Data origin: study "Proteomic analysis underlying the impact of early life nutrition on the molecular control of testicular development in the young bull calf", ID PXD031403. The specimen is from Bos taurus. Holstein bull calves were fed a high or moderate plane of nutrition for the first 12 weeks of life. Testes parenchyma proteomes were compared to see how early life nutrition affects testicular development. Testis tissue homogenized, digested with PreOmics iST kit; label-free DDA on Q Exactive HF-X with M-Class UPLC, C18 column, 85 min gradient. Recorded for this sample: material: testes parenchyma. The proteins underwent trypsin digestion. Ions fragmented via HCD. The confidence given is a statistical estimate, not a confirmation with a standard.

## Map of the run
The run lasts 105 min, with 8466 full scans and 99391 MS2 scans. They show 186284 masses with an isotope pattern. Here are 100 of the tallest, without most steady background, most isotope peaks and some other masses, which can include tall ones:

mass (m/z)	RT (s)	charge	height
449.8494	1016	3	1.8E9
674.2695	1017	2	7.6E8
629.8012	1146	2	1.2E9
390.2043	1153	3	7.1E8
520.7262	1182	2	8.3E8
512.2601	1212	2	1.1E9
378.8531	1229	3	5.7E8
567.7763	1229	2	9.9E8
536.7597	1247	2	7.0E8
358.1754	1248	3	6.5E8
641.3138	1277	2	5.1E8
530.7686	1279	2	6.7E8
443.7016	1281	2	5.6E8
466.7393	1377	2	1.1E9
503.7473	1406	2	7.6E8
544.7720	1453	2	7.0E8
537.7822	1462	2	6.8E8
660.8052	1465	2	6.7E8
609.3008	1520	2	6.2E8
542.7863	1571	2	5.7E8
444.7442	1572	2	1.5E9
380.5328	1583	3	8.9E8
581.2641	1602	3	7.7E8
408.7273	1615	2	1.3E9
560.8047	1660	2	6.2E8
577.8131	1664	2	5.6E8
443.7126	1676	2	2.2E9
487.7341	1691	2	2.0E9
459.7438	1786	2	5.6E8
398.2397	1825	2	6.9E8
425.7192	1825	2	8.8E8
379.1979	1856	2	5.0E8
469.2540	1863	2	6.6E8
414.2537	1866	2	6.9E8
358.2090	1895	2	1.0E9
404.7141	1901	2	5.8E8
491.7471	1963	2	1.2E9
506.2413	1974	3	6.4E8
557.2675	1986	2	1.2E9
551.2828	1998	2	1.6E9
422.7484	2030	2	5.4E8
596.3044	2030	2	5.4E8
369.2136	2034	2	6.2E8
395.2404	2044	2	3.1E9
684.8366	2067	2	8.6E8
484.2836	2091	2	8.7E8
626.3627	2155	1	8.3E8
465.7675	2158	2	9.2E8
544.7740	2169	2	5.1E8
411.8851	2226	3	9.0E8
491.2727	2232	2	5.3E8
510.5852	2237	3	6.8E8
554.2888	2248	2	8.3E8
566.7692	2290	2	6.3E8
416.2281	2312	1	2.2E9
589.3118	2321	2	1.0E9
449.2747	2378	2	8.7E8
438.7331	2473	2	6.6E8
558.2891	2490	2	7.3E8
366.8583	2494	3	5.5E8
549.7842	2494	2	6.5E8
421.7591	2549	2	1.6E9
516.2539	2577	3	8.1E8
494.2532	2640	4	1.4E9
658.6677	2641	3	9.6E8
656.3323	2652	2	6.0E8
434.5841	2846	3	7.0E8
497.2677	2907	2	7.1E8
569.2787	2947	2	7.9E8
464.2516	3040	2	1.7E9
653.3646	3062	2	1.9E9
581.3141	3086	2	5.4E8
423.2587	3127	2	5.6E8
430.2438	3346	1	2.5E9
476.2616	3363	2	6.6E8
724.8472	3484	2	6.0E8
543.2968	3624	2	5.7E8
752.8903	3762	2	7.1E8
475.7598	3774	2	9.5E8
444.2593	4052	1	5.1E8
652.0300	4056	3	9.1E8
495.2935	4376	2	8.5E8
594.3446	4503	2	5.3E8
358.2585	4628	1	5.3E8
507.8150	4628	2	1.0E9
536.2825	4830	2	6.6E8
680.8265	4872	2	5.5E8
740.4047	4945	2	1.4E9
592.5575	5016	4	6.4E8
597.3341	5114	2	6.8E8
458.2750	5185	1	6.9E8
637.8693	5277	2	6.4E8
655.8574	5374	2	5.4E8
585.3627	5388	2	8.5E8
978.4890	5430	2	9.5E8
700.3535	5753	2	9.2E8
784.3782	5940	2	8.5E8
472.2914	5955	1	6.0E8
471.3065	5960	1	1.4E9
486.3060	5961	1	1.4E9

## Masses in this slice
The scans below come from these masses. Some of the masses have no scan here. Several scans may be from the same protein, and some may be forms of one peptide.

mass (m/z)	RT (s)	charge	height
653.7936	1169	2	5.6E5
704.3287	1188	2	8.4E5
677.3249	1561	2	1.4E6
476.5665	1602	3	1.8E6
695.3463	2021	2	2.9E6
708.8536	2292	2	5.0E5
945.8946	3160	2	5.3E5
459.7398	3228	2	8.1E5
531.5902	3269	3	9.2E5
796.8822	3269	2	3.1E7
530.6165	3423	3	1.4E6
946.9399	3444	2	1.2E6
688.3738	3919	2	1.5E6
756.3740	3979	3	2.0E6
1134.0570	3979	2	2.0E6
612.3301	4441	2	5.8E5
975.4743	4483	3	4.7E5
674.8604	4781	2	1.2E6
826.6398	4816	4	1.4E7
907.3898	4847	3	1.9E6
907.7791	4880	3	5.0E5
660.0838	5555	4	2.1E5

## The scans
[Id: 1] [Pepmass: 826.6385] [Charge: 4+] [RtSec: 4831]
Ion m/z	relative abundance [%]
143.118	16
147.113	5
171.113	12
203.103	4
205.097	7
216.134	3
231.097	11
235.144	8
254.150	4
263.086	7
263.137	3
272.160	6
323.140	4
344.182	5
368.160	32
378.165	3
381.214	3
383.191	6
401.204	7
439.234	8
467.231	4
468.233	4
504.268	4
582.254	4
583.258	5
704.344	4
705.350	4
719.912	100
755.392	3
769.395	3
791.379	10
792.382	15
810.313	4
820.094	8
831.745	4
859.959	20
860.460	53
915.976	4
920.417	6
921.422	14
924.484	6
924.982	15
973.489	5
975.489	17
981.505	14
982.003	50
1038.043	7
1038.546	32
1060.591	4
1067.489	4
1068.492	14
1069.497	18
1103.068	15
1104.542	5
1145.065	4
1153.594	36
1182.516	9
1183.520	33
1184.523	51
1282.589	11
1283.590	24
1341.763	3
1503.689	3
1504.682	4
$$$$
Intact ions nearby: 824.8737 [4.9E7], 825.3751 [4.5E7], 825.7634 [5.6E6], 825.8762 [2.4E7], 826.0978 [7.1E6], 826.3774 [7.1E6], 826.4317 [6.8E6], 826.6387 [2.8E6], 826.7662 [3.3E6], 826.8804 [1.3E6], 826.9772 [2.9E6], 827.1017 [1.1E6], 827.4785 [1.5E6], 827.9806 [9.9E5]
Best match: none found

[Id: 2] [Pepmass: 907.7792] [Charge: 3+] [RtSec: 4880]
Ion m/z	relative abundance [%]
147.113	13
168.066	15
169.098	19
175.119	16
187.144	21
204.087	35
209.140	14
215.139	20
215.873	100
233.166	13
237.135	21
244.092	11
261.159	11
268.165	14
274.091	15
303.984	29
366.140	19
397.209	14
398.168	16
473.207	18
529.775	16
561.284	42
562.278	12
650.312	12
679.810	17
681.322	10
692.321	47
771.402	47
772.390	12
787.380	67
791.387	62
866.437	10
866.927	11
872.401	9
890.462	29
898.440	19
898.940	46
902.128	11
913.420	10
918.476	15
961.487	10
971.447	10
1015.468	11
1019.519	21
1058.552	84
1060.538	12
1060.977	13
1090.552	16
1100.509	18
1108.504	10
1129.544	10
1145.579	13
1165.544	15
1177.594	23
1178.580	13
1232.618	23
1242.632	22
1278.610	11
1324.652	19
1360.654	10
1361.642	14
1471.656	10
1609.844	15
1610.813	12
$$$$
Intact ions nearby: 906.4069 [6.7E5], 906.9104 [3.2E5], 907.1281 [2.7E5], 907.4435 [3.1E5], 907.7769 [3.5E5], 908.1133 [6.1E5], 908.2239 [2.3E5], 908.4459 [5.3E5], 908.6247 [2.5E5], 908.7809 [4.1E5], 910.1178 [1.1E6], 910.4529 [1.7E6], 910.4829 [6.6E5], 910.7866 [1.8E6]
Best match: TITSQWKEEDASLSSPAVVMPTMGR (fairly confident, 90%)
Protein: Methylmalonate-semialdehyde/malonate-semialdehyde dehydrogenase [acylating], mitochondrial (ALDH6A1, Q07536)
Assignments:
175.119,y1
561.284,y5
692.321,y6
791.387,y7
890.462,y8
961.487,y9
1058.552,y10
529.775,y10^2
1145.579,y11
1232.618,y12
215.139,b2
1129.544,b21^2
679.810,b12-H2O^2
872.401,b16-NH3^2
187.144,a2
268.165,int PAV

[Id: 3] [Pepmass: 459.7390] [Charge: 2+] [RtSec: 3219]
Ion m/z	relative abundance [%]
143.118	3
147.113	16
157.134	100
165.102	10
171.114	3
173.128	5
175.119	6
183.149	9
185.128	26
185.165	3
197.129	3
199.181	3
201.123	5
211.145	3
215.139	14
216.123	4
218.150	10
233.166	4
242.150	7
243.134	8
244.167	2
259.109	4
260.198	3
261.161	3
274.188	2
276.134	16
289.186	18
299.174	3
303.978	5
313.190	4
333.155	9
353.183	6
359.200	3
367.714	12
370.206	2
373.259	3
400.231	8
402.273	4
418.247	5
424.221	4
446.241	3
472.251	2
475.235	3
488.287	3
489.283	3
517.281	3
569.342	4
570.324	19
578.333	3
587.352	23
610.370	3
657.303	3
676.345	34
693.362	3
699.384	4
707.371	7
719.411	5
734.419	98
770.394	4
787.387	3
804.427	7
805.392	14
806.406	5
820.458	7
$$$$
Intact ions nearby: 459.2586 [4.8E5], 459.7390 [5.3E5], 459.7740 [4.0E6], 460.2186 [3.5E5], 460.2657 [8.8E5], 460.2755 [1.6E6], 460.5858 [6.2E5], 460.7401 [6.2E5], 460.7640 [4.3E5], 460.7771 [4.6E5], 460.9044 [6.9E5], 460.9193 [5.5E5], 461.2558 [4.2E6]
Best match: ALGGMLDNK (leaning, 65%) / LESWEVR (doubtful, 10%)
More than one sequence is compatible with the scan.
Protein: DNA cross-link repair 1A protein (DCLRE1A, E1BN11), if the peptide is right
Assignments, taking the likeliest candidate:
147.113,y1
424.221,y8^2
185.128,b2
242.150,b3
299.174,b4
157.134,a2

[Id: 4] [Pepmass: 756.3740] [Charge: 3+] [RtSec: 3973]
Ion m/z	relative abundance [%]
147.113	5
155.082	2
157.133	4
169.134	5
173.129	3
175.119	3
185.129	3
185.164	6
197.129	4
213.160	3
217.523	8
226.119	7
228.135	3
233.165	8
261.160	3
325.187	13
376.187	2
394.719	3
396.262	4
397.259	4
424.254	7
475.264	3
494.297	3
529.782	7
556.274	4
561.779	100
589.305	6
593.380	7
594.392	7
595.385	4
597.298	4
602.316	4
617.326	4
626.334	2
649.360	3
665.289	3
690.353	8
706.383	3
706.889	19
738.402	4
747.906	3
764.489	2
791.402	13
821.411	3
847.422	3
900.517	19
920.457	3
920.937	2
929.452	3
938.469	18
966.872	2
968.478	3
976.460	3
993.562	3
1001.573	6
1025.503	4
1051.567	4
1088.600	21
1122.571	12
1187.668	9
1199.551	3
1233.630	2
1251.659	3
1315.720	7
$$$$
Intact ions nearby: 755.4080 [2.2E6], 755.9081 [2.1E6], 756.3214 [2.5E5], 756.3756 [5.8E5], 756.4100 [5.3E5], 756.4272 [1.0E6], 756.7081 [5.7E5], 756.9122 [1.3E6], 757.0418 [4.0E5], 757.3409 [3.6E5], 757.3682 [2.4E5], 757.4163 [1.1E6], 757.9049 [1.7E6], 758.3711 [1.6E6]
Best match: IVNDNPYGNGTAIFTTNGATAR (fairly confident, 90%)
Protein: Methylmalonate-semialdehyde/malonate-semialdehyde dehydrogenase [acylating], mitochondrial (ALDH6A1, Q07536)
Assignments:
175.119,y1
475.264,y5
589.305,y6
690.353,y7
791.402,y8
938.469,y9
213.160,b2
556.274,b5
920.457,y9-H2O
847.422,y17-H2O^2
185.164,a2
Looks chimeric with: VPQVSTPTLVEVSR (2+), giving b2 197.129, b3 325.187, b4 424.254, y8 900.517, y10 1088.600, y11 1187.668, y12 1315.720

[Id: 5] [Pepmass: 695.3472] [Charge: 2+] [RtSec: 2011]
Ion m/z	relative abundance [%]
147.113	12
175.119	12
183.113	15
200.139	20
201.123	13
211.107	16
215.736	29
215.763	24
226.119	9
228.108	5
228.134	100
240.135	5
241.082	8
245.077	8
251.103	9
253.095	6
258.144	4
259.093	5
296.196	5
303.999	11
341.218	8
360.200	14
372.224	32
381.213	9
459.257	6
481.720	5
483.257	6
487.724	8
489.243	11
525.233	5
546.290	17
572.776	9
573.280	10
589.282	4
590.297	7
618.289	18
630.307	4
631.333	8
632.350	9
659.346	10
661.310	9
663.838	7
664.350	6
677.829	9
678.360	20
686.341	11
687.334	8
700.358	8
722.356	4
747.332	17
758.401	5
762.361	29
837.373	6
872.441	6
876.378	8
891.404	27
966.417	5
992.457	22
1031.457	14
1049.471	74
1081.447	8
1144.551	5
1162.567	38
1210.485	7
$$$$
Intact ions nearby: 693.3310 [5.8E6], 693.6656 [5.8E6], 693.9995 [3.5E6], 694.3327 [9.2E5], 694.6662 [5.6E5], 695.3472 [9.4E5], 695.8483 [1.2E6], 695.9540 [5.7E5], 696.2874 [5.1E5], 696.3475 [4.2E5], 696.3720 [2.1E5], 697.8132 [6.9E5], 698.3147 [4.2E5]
Best match: LNLGTETDSSPQK (confident, 99%)
Protein: Serine/threonine-protein kinase N1 (PKN1, A1A4I4)
Assignments:
147.113,y1
372.224,y3
459.257,y4
546.290,y5
661.310,y6
762.361,y7
891.404,y8
992.457,y9
1049.471,y10
525.233,y10^2
1162.567,y11
228.134,b2
341.218,b3
258.144,y2-NH3
487.724,y9-H2O^2
1031.457,y10-H2O
1144.551,y11-H2O
572.776,y11-H2O^2
211.107,b2-NH3
381.213,b4-NH3
200.139,a2
686.341,precursor-H2O^2
226.119,int PQ
573.280,y11-H2O^2 13C
Looks chimeric with: DLIHDQDEDEEEEEGQR (3+), giving y1 175.119, y3 360.200, y4 489.243, b7 837.373, b8 966.417, b9 1081.447, b10 1210.485

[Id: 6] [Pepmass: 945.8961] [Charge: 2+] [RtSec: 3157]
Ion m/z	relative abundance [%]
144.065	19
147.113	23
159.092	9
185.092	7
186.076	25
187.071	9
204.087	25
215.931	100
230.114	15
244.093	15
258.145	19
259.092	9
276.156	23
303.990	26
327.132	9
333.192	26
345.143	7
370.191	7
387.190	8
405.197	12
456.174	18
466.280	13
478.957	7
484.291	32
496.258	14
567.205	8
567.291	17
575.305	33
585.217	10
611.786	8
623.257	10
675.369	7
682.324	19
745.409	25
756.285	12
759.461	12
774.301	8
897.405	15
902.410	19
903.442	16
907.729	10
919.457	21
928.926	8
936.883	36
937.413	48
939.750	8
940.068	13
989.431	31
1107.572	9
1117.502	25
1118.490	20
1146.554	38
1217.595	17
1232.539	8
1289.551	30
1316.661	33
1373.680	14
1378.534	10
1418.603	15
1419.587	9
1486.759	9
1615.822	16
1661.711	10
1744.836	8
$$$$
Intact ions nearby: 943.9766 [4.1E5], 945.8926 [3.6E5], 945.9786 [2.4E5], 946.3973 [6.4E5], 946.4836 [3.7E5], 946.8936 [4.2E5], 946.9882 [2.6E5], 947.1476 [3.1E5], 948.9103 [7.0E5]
Best match: QTGGEEGDGASGYDAYWK (confident, 99%)
Protein: Zinc finger protein 330 (ZNF330, Q32LC9)
Assignments:
147.113,y1
333.192,y2
496.258,y3
567.291,y4
682.324,y5
902.410,y7
989.431,y8
1117.502,y10
1232.539,y11
1289.551,y12
1418.603,y13
1661.711,y16
230.114,b2
774.301,b8
327.132,b4-NH3
456.174,b5-NH3
585.217,b6-NH3
756.285,b8-H2O
1378.534,b15-NH3
936.883,precursor-H2O^2
244.093,int GGE
345.143,int TGGE
159.092,imm. W

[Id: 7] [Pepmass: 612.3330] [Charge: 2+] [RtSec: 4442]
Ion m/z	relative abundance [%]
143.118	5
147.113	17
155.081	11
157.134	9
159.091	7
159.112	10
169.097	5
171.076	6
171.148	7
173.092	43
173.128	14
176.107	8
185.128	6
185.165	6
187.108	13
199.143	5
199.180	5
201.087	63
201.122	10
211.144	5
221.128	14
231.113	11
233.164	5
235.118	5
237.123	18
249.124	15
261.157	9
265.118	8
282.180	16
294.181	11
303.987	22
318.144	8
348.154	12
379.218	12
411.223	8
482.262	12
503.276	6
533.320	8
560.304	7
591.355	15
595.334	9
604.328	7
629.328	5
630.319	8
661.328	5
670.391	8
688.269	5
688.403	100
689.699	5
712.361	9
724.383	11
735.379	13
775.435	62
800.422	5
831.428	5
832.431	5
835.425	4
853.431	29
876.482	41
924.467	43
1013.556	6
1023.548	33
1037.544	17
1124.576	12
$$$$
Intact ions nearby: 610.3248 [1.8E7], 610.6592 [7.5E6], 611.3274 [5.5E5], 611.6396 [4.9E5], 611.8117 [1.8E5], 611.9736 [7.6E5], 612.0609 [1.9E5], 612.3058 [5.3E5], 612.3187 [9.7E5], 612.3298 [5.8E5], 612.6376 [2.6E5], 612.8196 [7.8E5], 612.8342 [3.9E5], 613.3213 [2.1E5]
Best match: VSLAEELATYK (confident, 99%)
Protein: SYNC protein (SYNC, A8E4L9)
Assignments:
147.113,y1
411.223,y3
482.262,y4
595.334,y5
724.383,y6
853.431,y7
924.467,y8
1037.544,y9
1124.576,y10
187.108,b2
835.425,y7-H2O
169.097,b2-H2O
282.180,b3-H2O
159.112,a2

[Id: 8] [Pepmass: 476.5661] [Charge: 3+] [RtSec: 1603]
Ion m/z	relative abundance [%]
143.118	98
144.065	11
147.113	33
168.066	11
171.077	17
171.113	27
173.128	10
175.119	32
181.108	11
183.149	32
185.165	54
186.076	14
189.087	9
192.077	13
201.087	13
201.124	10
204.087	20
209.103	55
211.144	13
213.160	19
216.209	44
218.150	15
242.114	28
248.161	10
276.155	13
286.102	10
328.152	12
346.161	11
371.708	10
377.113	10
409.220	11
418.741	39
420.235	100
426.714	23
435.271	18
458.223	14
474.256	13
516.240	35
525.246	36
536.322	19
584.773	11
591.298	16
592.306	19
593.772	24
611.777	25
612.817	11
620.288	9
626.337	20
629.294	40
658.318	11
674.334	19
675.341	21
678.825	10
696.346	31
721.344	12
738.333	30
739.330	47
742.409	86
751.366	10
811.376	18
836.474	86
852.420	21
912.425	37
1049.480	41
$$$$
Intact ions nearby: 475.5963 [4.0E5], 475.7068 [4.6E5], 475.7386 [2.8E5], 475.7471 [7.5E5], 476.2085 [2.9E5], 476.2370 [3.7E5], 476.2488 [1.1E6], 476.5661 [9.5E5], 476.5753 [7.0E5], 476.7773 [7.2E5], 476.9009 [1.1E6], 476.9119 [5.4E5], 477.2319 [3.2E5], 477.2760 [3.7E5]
Best match: AVAHHTDC(cam)TFIR (confident, 99%)
Protein: 26S proteasome regulatory subunit 8 (PSMC5, P62194)
Assignments:
175.119,y1
435.271,y3
536.322,y4
696.346,y5
811.376,y6
912.425,y7
1049.480,y8
525.246,y8^2
593.772,y9^2
629.294,y10^2
678.825,y11^2
171.113,b2
516.240,y8-H2O^2
584.773,y9-H2O^2
620.288,y10-H2O^2
143.118,a2
346.161,int AHH
377.113,int TDC(cam)

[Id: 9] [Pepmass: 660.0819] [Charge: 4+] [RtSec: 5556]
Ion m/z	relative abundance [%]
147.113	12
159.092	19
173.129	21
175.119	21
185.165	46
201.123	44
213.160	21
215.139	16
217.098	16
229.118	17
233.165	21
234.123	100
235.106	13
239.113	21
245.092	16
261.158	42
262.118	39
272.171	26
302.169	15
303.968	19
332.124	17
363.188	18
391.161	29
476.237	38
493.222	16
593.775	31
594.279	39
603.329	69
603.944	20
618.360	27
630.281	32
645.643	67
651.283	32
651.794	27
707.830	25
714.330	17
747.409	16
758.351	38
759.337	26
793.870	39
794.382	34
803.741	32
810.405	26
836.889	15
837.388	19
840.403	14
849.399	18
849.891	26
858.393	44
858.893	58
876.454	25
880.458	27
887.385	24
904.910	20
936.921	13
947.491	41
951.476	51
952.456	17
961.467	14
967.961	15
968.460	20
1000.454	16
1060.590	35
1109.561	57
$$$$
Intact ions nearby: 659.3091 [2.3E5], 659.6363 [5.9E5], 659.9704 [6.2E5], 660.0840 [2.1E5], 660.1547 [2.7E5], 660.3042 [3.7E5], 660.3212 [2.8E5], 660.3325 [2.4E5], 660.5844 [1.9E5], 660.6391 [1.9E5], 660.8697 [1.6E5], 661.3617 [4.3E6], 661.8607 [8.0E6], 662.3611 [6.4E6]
Best match: DLDIFDRVGHSTAHDEIIPMSIR (tentative, 60%)
Protein: Malectin (MLEC, A0AAA9TDE9), if the peptide is right
Assignments:
175.119,y1
603.329,y5
302.169,y5^2
803.741,y21^3
229.118,b2
840.403,b15^2
904.910,b16^2
961.467,b17^2
951.476,y17-NH3^2
858.393,b7-NH3
952.456,b17-H2O^2
201.123,a2

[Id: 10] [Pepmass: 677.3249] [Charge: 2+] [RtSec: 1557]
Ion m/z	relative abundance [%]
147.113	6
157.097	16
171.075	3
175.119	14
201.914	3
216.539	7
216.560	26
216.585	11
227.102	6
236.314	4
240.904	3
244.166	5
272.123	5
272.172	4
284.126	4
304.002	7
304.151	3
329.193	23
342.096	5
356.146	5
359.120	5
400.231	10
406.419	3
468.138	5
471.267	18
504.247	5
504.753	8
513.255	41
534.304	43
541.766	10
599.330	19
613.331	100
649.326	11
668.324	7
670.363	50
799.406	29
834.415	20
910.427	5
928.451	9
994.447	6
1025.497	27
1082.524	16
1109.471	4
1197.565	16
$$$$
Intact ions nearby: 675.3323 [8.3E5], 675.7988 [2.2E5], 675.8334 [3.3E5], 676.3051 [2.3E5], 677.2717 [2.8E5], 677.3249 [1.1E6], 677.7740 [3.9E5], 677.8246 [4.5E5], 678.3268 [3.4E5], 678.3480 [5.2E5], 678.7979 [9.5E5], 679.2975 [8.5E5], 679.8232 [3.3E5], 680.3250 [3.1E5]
Best match: GVDGPEEAQAAGPR (confident, 99%)
Protein: Alanine and arginine rich domain containing protein (AARD, G3MXY2)
Assignments:
175.119,y1
272.172,y2
329.193,y3
400.231,y4
471.267,y5
599.330,y6
670.363,y7
799.406,y8
928.451,y9
1025.497,y10
513.255,y10^2
1082.524,y11
541.766,y11^2
157.097,b2
272.123,b3
504.247,y10-H2O^2
668.324,precursor-H2O^2
227.102,int PE
284.126,int GPE
356.146,int PEE

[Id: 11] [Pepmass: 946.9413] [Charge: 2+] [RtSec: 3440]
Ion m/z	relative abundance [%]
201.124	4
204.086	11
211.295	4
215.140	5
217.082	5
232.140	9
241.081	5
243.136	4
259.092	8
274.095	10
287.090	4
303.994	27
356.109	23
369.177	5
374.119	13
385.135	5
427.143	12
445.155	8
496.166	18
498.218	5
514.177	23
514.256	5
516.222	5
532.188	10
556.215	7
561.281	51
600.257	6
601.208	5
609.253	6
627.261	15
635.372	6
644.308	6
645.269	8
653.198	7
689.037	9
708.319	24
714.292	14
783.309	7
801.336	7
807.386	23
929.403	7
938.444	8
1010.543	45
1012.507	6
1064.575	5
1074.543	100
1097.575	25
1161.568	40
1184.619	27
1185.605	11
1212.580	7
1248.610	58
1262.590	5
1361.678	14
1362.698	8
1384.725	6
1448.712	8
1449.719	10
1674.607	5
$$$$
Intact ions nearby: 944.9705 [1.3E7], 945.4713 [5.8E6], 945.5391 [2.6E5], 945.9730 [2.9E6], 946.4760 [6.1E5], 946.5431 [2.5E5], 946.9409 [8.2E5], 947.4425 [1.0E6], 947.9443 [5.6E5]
Best match: EEDASLSSPAVVM(ox)PTMGR (confident, 99%)
Protein: Methylmalonate-semialdehyde/malonate-semialdehyde dehydrogenase [acylating], mitochondrial (ALDH6A1, Q07536)
Assignments:
232.140,y2
561.281,y5
708.319,y6
807.386,y7
1074.543,y10
1161.568,y11
1248.610,y12
1361.678,y13
1448.712,y14
259.092,b2
374.119,b3
445.155,b4
532.188,b5
645.269,b6
1010.543,y10-CH4SO
1097.575,y11-CH4SO
1384.725,y14-CH4SO
241.081,b2-H2O
356.109,b3-H2O
427.143,b4-H2O
514.177,b5-H2O
627.261,b6-H2O
714.292,b7-H2O
801.336,b8-H2O
201.124,int SL
1449.719,y14 13C

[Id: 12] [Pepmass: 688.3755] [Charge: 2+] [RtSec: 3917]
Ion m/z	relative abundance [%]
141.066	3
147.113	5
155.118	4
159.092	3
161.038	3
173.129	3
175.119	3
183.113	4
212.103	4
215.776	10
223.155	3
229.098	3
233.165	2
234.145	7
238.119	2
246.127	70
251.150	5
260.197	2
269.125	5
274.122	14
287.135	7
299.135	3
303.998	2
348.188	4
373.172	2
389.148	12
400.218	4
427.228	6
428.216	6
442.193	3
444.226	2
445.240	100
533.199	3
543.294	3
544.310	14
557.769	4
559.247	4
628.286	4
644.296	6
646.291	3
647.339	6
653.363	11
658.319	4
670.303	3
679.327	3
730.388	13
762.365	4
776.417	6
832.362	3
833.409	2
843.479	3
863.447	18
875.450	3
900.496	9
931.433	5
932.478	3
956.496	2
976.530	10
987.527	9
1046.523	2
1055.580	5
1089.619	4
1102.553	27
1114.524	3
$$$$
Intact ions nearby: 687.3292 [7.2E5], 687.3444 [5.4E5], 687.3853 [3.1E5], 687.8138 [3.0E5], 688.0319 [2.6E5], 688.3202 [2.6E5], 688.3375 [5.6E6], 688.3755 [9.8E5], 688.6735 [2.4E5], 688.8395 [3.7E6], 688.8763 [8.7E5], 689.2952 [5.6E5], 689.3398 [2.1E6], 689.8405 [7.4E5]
Best match: GTQLLSSGSDGLLK (fairly confident, 90%)
Protein: Transducin beta-like protein 3 (TBL3, Q2KJJ5)
Assignments:
147.113,y1
260.197,y2
776.417,y8
863.447,y9
976.530,y10
1089.619,y11
287.135,b3
400.218,b4
141.066,b2-H2O
269.125,b3-H2O

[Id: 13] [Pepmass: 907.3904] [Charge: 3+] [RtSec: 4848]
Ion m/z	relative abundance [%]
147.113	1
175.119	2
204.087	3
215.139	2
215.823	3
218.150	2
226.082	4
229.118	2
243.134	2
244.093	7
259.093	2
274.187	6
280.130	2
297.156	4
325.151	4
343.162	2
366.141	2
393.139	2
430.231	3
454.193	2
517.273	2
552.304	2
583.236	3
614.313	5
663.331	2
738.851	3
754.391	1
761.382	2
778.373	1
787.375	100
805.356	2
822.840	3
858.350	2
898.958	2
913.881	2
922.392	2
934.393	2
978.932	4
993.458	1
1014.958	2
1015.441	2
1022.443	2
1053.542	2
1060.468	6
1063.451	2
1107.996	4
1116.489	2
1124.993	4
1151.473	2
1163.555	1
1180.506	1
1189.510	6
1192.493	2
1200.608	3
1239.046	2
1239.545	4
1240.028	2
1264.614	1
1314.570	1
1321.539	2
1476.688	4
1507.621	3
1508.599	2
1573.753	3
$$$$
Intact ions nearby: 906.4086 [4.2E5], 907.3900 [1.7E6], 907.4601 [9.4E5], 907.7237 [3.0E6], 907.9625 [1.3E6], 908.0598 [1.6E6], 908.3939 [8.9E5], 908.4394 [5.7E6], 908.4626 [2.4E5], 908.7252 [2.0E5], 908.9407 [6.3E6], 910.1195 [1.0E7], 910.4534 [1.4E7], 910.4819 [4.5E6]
Best match: ENVEEYLQAHWEEEEC(cam)QQDVR (confident, 99%)
Protein: Enolase-phosphatase E1 (ENOPH1, Q0VD27)
Assignments:
175.119,y1
274.187,y2
517.273,y4
805.356,y6
934.393,y7
1063.451,y8
1192.493,y9
1321.539,y10
1507.621,y11
822.840,y12^2
858.350,y13^2
922.392,y14^2
978.932,y15^2
1060.468,y16^2
1124.993,y17^2
1189.510,y18^2
1239.046,y19^2
244.093,b2
343.162,b3
913.881,y14-NH3^2
1116.489,y17-NH3^2
1180.506,y18-H2O^2
226.082,b2-H2O
325.151,b3-H2O
454.193,b4-H2O
583.236,b5-H2O
1239.545,y19^2 13C
Looks chimeric with: FLLDHQGELFPSPDAK (2+), giving y1 147.113, y2 218.150, y4 430.231, y6 614.313, b6 754.391, y7 761.382, b9 1053.542, b10 1200.608

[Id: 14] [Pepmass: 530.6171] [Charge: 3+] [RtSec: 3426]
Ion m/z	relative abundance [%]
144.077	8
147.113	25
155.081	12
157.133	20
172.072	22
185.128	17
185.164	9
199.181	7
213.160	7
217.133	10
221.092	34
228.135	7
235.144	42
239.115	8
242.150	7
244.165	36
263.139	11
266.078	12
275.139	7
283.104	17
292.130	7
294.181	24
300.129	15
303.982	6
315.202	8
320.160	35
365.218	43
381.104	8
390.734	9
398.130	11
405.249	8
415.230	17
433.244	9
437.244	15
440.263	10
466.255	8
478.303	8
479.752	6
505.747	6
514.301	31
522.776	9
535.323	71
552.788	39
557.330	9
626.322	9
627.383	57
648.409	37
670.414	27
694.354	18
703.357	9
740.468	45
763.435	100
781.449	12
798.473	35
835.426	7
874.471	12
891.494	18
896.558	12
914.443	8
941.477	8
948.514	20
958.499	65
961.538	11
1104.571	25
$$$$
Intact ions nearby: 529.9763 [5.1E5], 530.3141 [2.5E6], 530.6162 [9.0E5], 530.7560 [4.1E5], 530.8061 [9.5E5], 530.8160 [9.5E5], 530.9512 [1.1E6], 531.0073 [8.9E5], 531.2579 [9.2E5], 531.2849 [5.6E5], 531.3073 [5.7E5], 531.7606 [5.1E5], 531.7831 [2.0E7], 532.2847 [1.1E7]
Best match: LAGPFPATHYSTLSK (leaning, 70%)
Protein: Serine/threonine-protein kinase N1 (PKN1, A1A4I4), if the peptide is right
Assignments:
147.113,y1
835.426,y7
1104.571,y10
552.788,y10^2
626.322,y11^2
703.357,y13^2
185.128,b2
242.150,b3
694.354,y13-H2O^2
157.133,a2

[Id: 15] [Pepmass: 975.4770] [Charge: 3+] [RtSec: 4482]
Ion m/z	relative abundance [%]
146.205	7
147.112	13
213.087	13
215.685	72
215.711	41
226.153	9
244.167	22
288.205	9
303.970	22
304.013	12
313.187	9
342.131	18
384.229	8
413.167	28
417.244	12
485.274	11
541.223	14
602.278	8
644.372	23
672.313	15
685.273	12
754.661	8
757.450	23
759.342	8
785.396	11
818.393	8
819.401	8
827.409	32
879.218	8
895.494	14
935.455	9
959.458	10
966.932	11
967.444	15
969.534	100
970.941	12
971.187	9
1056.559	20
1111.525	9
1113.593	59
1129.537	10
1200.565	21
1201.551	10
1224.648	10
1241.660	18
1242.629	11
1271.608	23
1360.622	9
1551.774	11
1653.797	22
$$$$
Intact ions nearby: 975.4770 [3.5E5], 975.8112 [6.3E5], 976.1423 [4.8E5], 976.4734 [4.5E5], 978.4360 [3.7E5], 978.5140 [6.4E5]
Best match: ALQAC(cam)QLESQAAPDEAQGSPDLGAVELR (confident, 99%)
Protein: Serine/threonine-protein kinase N1 (PKN1, A1A4I4)
Assignments:
288.205,y2
417.244,y3
644.372,y6
757.450,y7
969.534,y9
485.274,y9^2
1056.559,y10
1113.593,y11
1241.660,y12
1653.797,y16
827.409,y16^2
313.187,b3
384.229,b4
672.313,b6
785.396,b7
1129.537,b10
1200.565,b11
1271.608,b12
818.393,y16-H2O^2
1111.525,b10-H2O
213.087,int PD
342.131,int PDE
413.167,int APDE
541.223,int PDEAQ

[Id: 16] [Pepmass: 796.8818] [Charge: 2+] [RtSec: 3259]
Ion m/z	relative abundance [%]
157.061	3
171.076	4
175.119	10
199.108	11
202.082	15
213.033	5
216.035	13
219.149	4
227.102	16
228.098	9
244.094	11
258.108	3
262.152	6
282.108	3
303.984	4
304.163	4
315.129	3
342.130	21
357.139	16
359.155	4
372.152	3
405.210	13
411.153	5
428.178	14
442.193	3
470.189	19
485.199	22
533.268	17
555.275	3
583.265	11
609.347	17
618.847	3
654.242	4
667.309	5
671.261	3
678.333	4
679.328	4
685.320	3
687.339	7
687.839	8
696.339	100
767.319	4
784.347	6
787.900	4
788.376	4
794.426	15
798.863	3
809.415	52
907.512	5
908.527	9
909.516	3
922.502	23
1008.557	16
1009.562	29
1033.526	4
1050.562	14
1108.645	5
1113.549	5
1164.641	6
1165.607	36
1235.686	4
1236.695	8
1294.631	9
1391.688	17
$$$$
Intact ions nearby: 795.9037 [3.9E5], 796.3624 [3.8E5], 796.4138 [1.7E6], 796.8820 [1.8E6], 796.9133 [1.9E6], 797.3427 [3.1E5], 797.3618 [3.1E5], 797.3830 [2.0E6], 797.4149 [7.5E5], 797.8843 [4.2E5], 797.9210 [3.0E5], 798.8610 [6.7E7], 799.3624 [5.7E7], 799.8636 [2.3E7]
Best match: SNPEDQILYQTER (confident, 99%)
Protein: Malectin (MLEC, A0AAA9TDE9)
Assignments:
175.119,y1
304.163,y2
405.210,y3
533.268,y4
696.339,y5
809.415,y6
922.502,y7
1050.562,y8
1294.631,y10
1391.688,y11
202.082,b2
428.178,b4
671.261,b6
784.347,b7
1033.526,y8-NH3
687.339,y11-H2O^2
687.839,y11-NH3^2
282.108,b3-NH3
411.153,b4-NH3
654.242,b6-NH3
767.319,b7-NH3
788.376,precursor-NH3^2
199.108,int PE-CO
227.102,int PE
244.094,int DQ
342.130,int PED
359.155,int QTE
470.189,int PEDQ

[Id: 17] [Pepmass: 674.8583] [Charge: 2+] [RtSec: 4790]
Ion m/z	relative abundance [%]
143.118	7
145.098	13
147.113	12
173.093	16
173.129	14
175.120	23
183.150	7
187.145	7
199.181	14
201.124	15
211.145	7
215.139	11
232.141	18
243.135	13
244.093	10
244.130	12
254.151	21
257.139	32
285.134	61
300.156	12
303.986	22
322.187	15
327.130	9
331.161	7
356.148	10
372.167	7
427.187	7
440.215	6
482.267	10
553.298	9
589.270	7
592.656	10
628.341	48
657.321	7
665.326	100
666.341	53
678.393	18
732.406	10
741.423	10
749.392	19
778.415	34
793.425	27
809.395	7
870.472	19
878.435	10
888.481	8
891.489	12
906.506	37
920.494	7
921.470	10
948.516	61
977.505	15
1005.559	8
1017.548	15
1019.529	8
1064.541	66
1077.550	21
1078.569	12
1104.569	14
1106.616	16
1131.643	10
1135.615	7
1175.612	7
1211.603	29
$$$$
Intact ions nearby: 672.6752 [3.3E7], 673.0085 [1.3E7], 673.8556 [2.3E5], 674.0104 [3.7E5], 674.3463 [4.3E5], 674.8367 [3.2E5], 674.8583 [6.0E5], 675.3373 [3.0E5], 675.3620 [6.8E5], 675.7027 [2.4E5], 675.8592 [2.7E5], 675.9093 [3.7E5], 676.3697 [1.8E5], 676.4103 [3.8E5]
Best match: ASLEGLLPYTER (fairly confident, 95%)
Protein: Transducin beta-like protein 3 (TBL3, Q2KJJ5)
Assignments:
175.120,y1
665.326,y5
778.415,y6
891.489,y7
948.516,y8
1077.550,y9
254.151,b3-H2O
440.215,b5-H2O
553.298,b6-H2O
666.341,precursor-NH3^2
300.156,int LEG
Looks chimeric with: TAASFELPALDGR (2+), giving b2 173.093, y2 232.141, b3 244.130, b4 331.161, y6 628.341, y7 741.423, y8 870.472, y10 1104.569, y11 1175.612

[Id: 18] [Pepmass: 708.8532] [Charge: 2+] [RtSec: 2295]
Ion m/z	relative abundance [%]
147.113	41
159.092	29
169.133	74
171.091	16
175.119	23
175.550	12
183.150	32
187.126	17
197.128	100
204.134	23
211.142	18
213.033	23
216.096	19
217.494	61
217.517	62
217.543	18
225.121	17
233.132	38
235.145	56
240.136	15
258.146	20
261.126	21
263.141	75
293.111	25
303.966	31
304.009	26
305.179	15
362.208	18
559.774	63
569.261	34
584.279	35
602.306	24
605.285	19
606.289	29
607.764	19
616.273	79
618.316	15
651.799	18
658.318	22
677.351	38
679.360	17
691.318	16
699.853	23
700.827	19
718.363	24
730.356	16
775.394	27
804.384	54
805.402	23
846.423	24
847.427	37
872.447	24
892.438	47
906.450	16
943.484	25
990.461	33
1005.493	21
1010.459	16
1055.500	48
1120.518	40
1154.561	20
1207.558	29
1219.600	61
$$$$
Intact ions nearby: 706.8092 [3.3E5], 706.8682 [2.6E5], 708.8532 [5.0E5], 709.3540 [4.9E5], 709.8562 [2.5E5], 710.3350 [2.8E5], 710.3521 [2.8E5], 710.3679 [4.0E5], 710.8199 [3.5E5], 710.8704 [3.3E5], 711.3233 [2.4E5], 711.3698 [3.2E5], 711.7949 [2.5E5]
Best match: VYVYSSGSVEAQK (confident, 99%)
Protein: Enolase-phosphatase E1 (ENOPH1, Q0VD27)
Assignments:
147.113,y1
718.363,y7
805.402,y8
892.438,y9
1055.500,y10
1154.561,y11
263.141,b2
362.208,b3
258.146,y2-NH3
235.145,a2
699.853,precursor-H2O^2

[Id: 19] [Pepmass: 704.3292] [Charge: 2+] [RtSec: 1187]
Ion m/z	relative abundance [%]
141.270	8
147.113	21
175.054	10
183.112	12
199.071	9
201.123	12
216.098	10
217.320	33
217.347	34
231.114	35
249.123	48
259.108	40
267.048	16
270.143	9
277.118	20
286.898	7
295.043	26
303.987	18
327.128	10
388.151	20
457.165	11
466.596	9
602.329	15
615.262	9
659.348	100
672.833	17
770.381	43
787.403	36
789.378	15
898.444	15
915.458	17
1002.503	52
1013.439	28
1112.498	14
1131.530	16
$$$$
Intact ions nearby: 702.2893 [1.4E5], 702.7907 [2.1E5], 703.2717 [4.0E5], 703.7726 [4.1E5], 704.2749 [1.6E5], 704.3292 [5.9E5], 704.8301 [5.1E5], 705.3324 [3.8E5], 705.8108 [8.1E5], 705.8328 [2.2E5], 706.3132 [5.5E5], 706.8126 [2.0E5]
Best match: EFESQQGGGQNVK (confident, 99%)
Protein: FYVE, RhoGEF and PH domain containing 5 (FGD5, F1MUW3)
Assignments:
147.113,y1
602.329,y6
659.348,y7
787.403,y8
915.458,y9
1002.503,y10
1131.530,y11
277.118,b2
770.381,y8-NH3
898.444,y9-NH3
259.108,b2-H2O
388.151,b3-H2O
249.123,a2
216.098,int SQ

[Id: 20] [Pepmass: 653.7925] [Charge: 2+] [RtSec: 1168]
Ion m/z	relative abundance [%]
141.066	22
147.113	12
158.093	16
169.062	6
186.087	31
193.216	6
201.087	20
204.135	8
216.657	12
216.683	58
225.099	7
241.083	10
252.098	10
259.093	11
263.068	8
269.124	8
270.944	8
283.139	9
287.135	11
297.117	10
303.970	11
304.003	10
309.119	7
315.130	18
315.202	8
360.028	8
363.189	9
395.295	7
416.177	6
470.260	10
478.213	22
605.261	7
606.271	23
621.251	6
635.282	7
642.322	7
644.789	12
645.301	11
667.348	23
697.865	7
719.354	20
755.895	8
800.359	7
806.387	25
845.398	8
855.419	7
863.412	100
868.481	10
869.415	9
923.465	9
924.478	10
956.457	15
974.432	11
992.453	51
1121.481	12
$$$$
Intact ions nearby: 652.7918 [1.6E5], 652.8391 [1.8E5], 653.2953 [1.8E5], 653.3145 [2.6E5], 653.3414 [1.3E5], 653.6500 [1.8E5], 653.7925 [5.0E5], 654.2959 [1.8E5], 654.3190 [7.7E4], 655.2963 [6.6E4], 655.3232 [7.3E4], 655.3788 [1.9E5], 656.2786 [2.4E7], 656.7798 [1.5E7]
Best match: GGAEEGSLQDSEK (confident, 99%)
Protein: Inactive tyrosine-protein kinase PEAK1 (PEAK1, E1B8H0)
Assignments:
147.113,y1
363.189,y3
478.213,y4
606.271,y5
719.354,y6
806.387,y7
863.412,y8
992.453,y9
1121.481,y10
186.087,b3
315.130,b4
845.398,y8-H2O
974.432,y9-H2O
297.117,b4-H2O
158.093,a3
287.135,a4
644.789,precursor-H2O^2
201.087,int AE
241.083,int EE-H2O
259.093,int EE

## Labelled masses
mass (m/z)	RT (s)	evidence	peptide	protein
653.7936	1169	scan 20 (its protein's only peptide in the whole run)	GGAEEGSLQDSEK	PEAK1 (rests on one peptide)
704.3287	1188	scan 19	EFESQQGGGQNVK	FGD5
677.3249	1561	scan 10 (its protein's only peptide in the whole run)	GVDGPEEAQAAGPR	AARD (rests on one peptide)
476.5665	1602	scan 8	AVAHHTDC(cam)TFIR	PSMC5
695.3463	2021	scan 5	LNLGTETDSSPQK	PKN1
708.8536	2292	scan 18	VYVYSSGSVEAQK	ENOPH1
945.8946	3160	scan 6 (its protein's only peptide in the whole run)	QTGGEEGDGASGYDAYWK	ZNF330 (rests on one peptide)
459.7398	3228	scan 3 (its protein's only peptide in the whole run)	ALGGMLDNK (uncertain)	DCLRE1A, if the peptide is right (rests on one peptide)
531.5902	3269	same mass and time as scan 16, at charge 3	SNPEDQILYQTER	MLEC
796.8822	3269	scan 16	SNPEDQILYQTER	MLEC
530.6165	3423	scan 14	LAGPFPATHYSTLSK (uncertain)	PKN1, if the peptide is right
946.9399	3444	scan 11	EEDASLSSPAVVM(ox)PTMGR	ALDH6A1
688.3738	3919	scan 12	GTQLLSSGSDGLLK	TBL3
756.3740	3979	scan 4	IVNDNPYGNGTAIFTTNGATAR	ALDH6A1
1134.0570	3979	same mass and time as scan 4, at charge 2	IVNDNPYGNGTAIFTTNGATAR	ALDH6A1
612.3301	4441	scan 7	VSLAEELATYK	SYNC
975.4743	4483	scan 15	ALQAC(cam)QLESQAAPDEAQGSPDLGAVELR	PKN1
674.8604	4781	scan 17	ASLEGLLPYTER	TBL3
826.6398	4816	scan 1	unassigned	-
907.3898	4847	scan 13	ENVEEYLQAHWEEEEC(cam)QQDVR	ENOPH1
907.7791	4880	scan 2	TITSQWKEEDASLSSPAVVMPTMGR	ALDH6A1
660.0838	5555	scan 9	DLDIFDRVGHSTAHDEIIPMSIR (uncertain)	MLEC, if the peptide is right

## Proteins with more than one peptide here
- Scans 2, 4 and 11: 3 peptides of Methylmalonate-semialdehyde/malonate-semialdehyde dehydrogenase [acylating], mitochondrial (ALDH6A1, Q07536). These scans cover residues 439-460 and 513-537 of its 537 residues.
- Scans 5 and 15: 2 peptides of Serine/threonine-protein kinase N1 (PKN1, A1A4I4). These scans cover residues 188-215 and 554-566 of its 944 residues. Scan 14 may belong here too.
- Scans 12 and 17: 2 peptides of Transducin beta-like protein 3 (TBL3, Q2KJJ5). These scans cover residues 575-588 and 755-766 of its 800 residues.
- Scans 13 and 18: 2 peptides of Enolase-phosphatase E1 (ENOPH1, Q0VD27). These scans cover residues 37-57 and 149-161 of its 261 residues.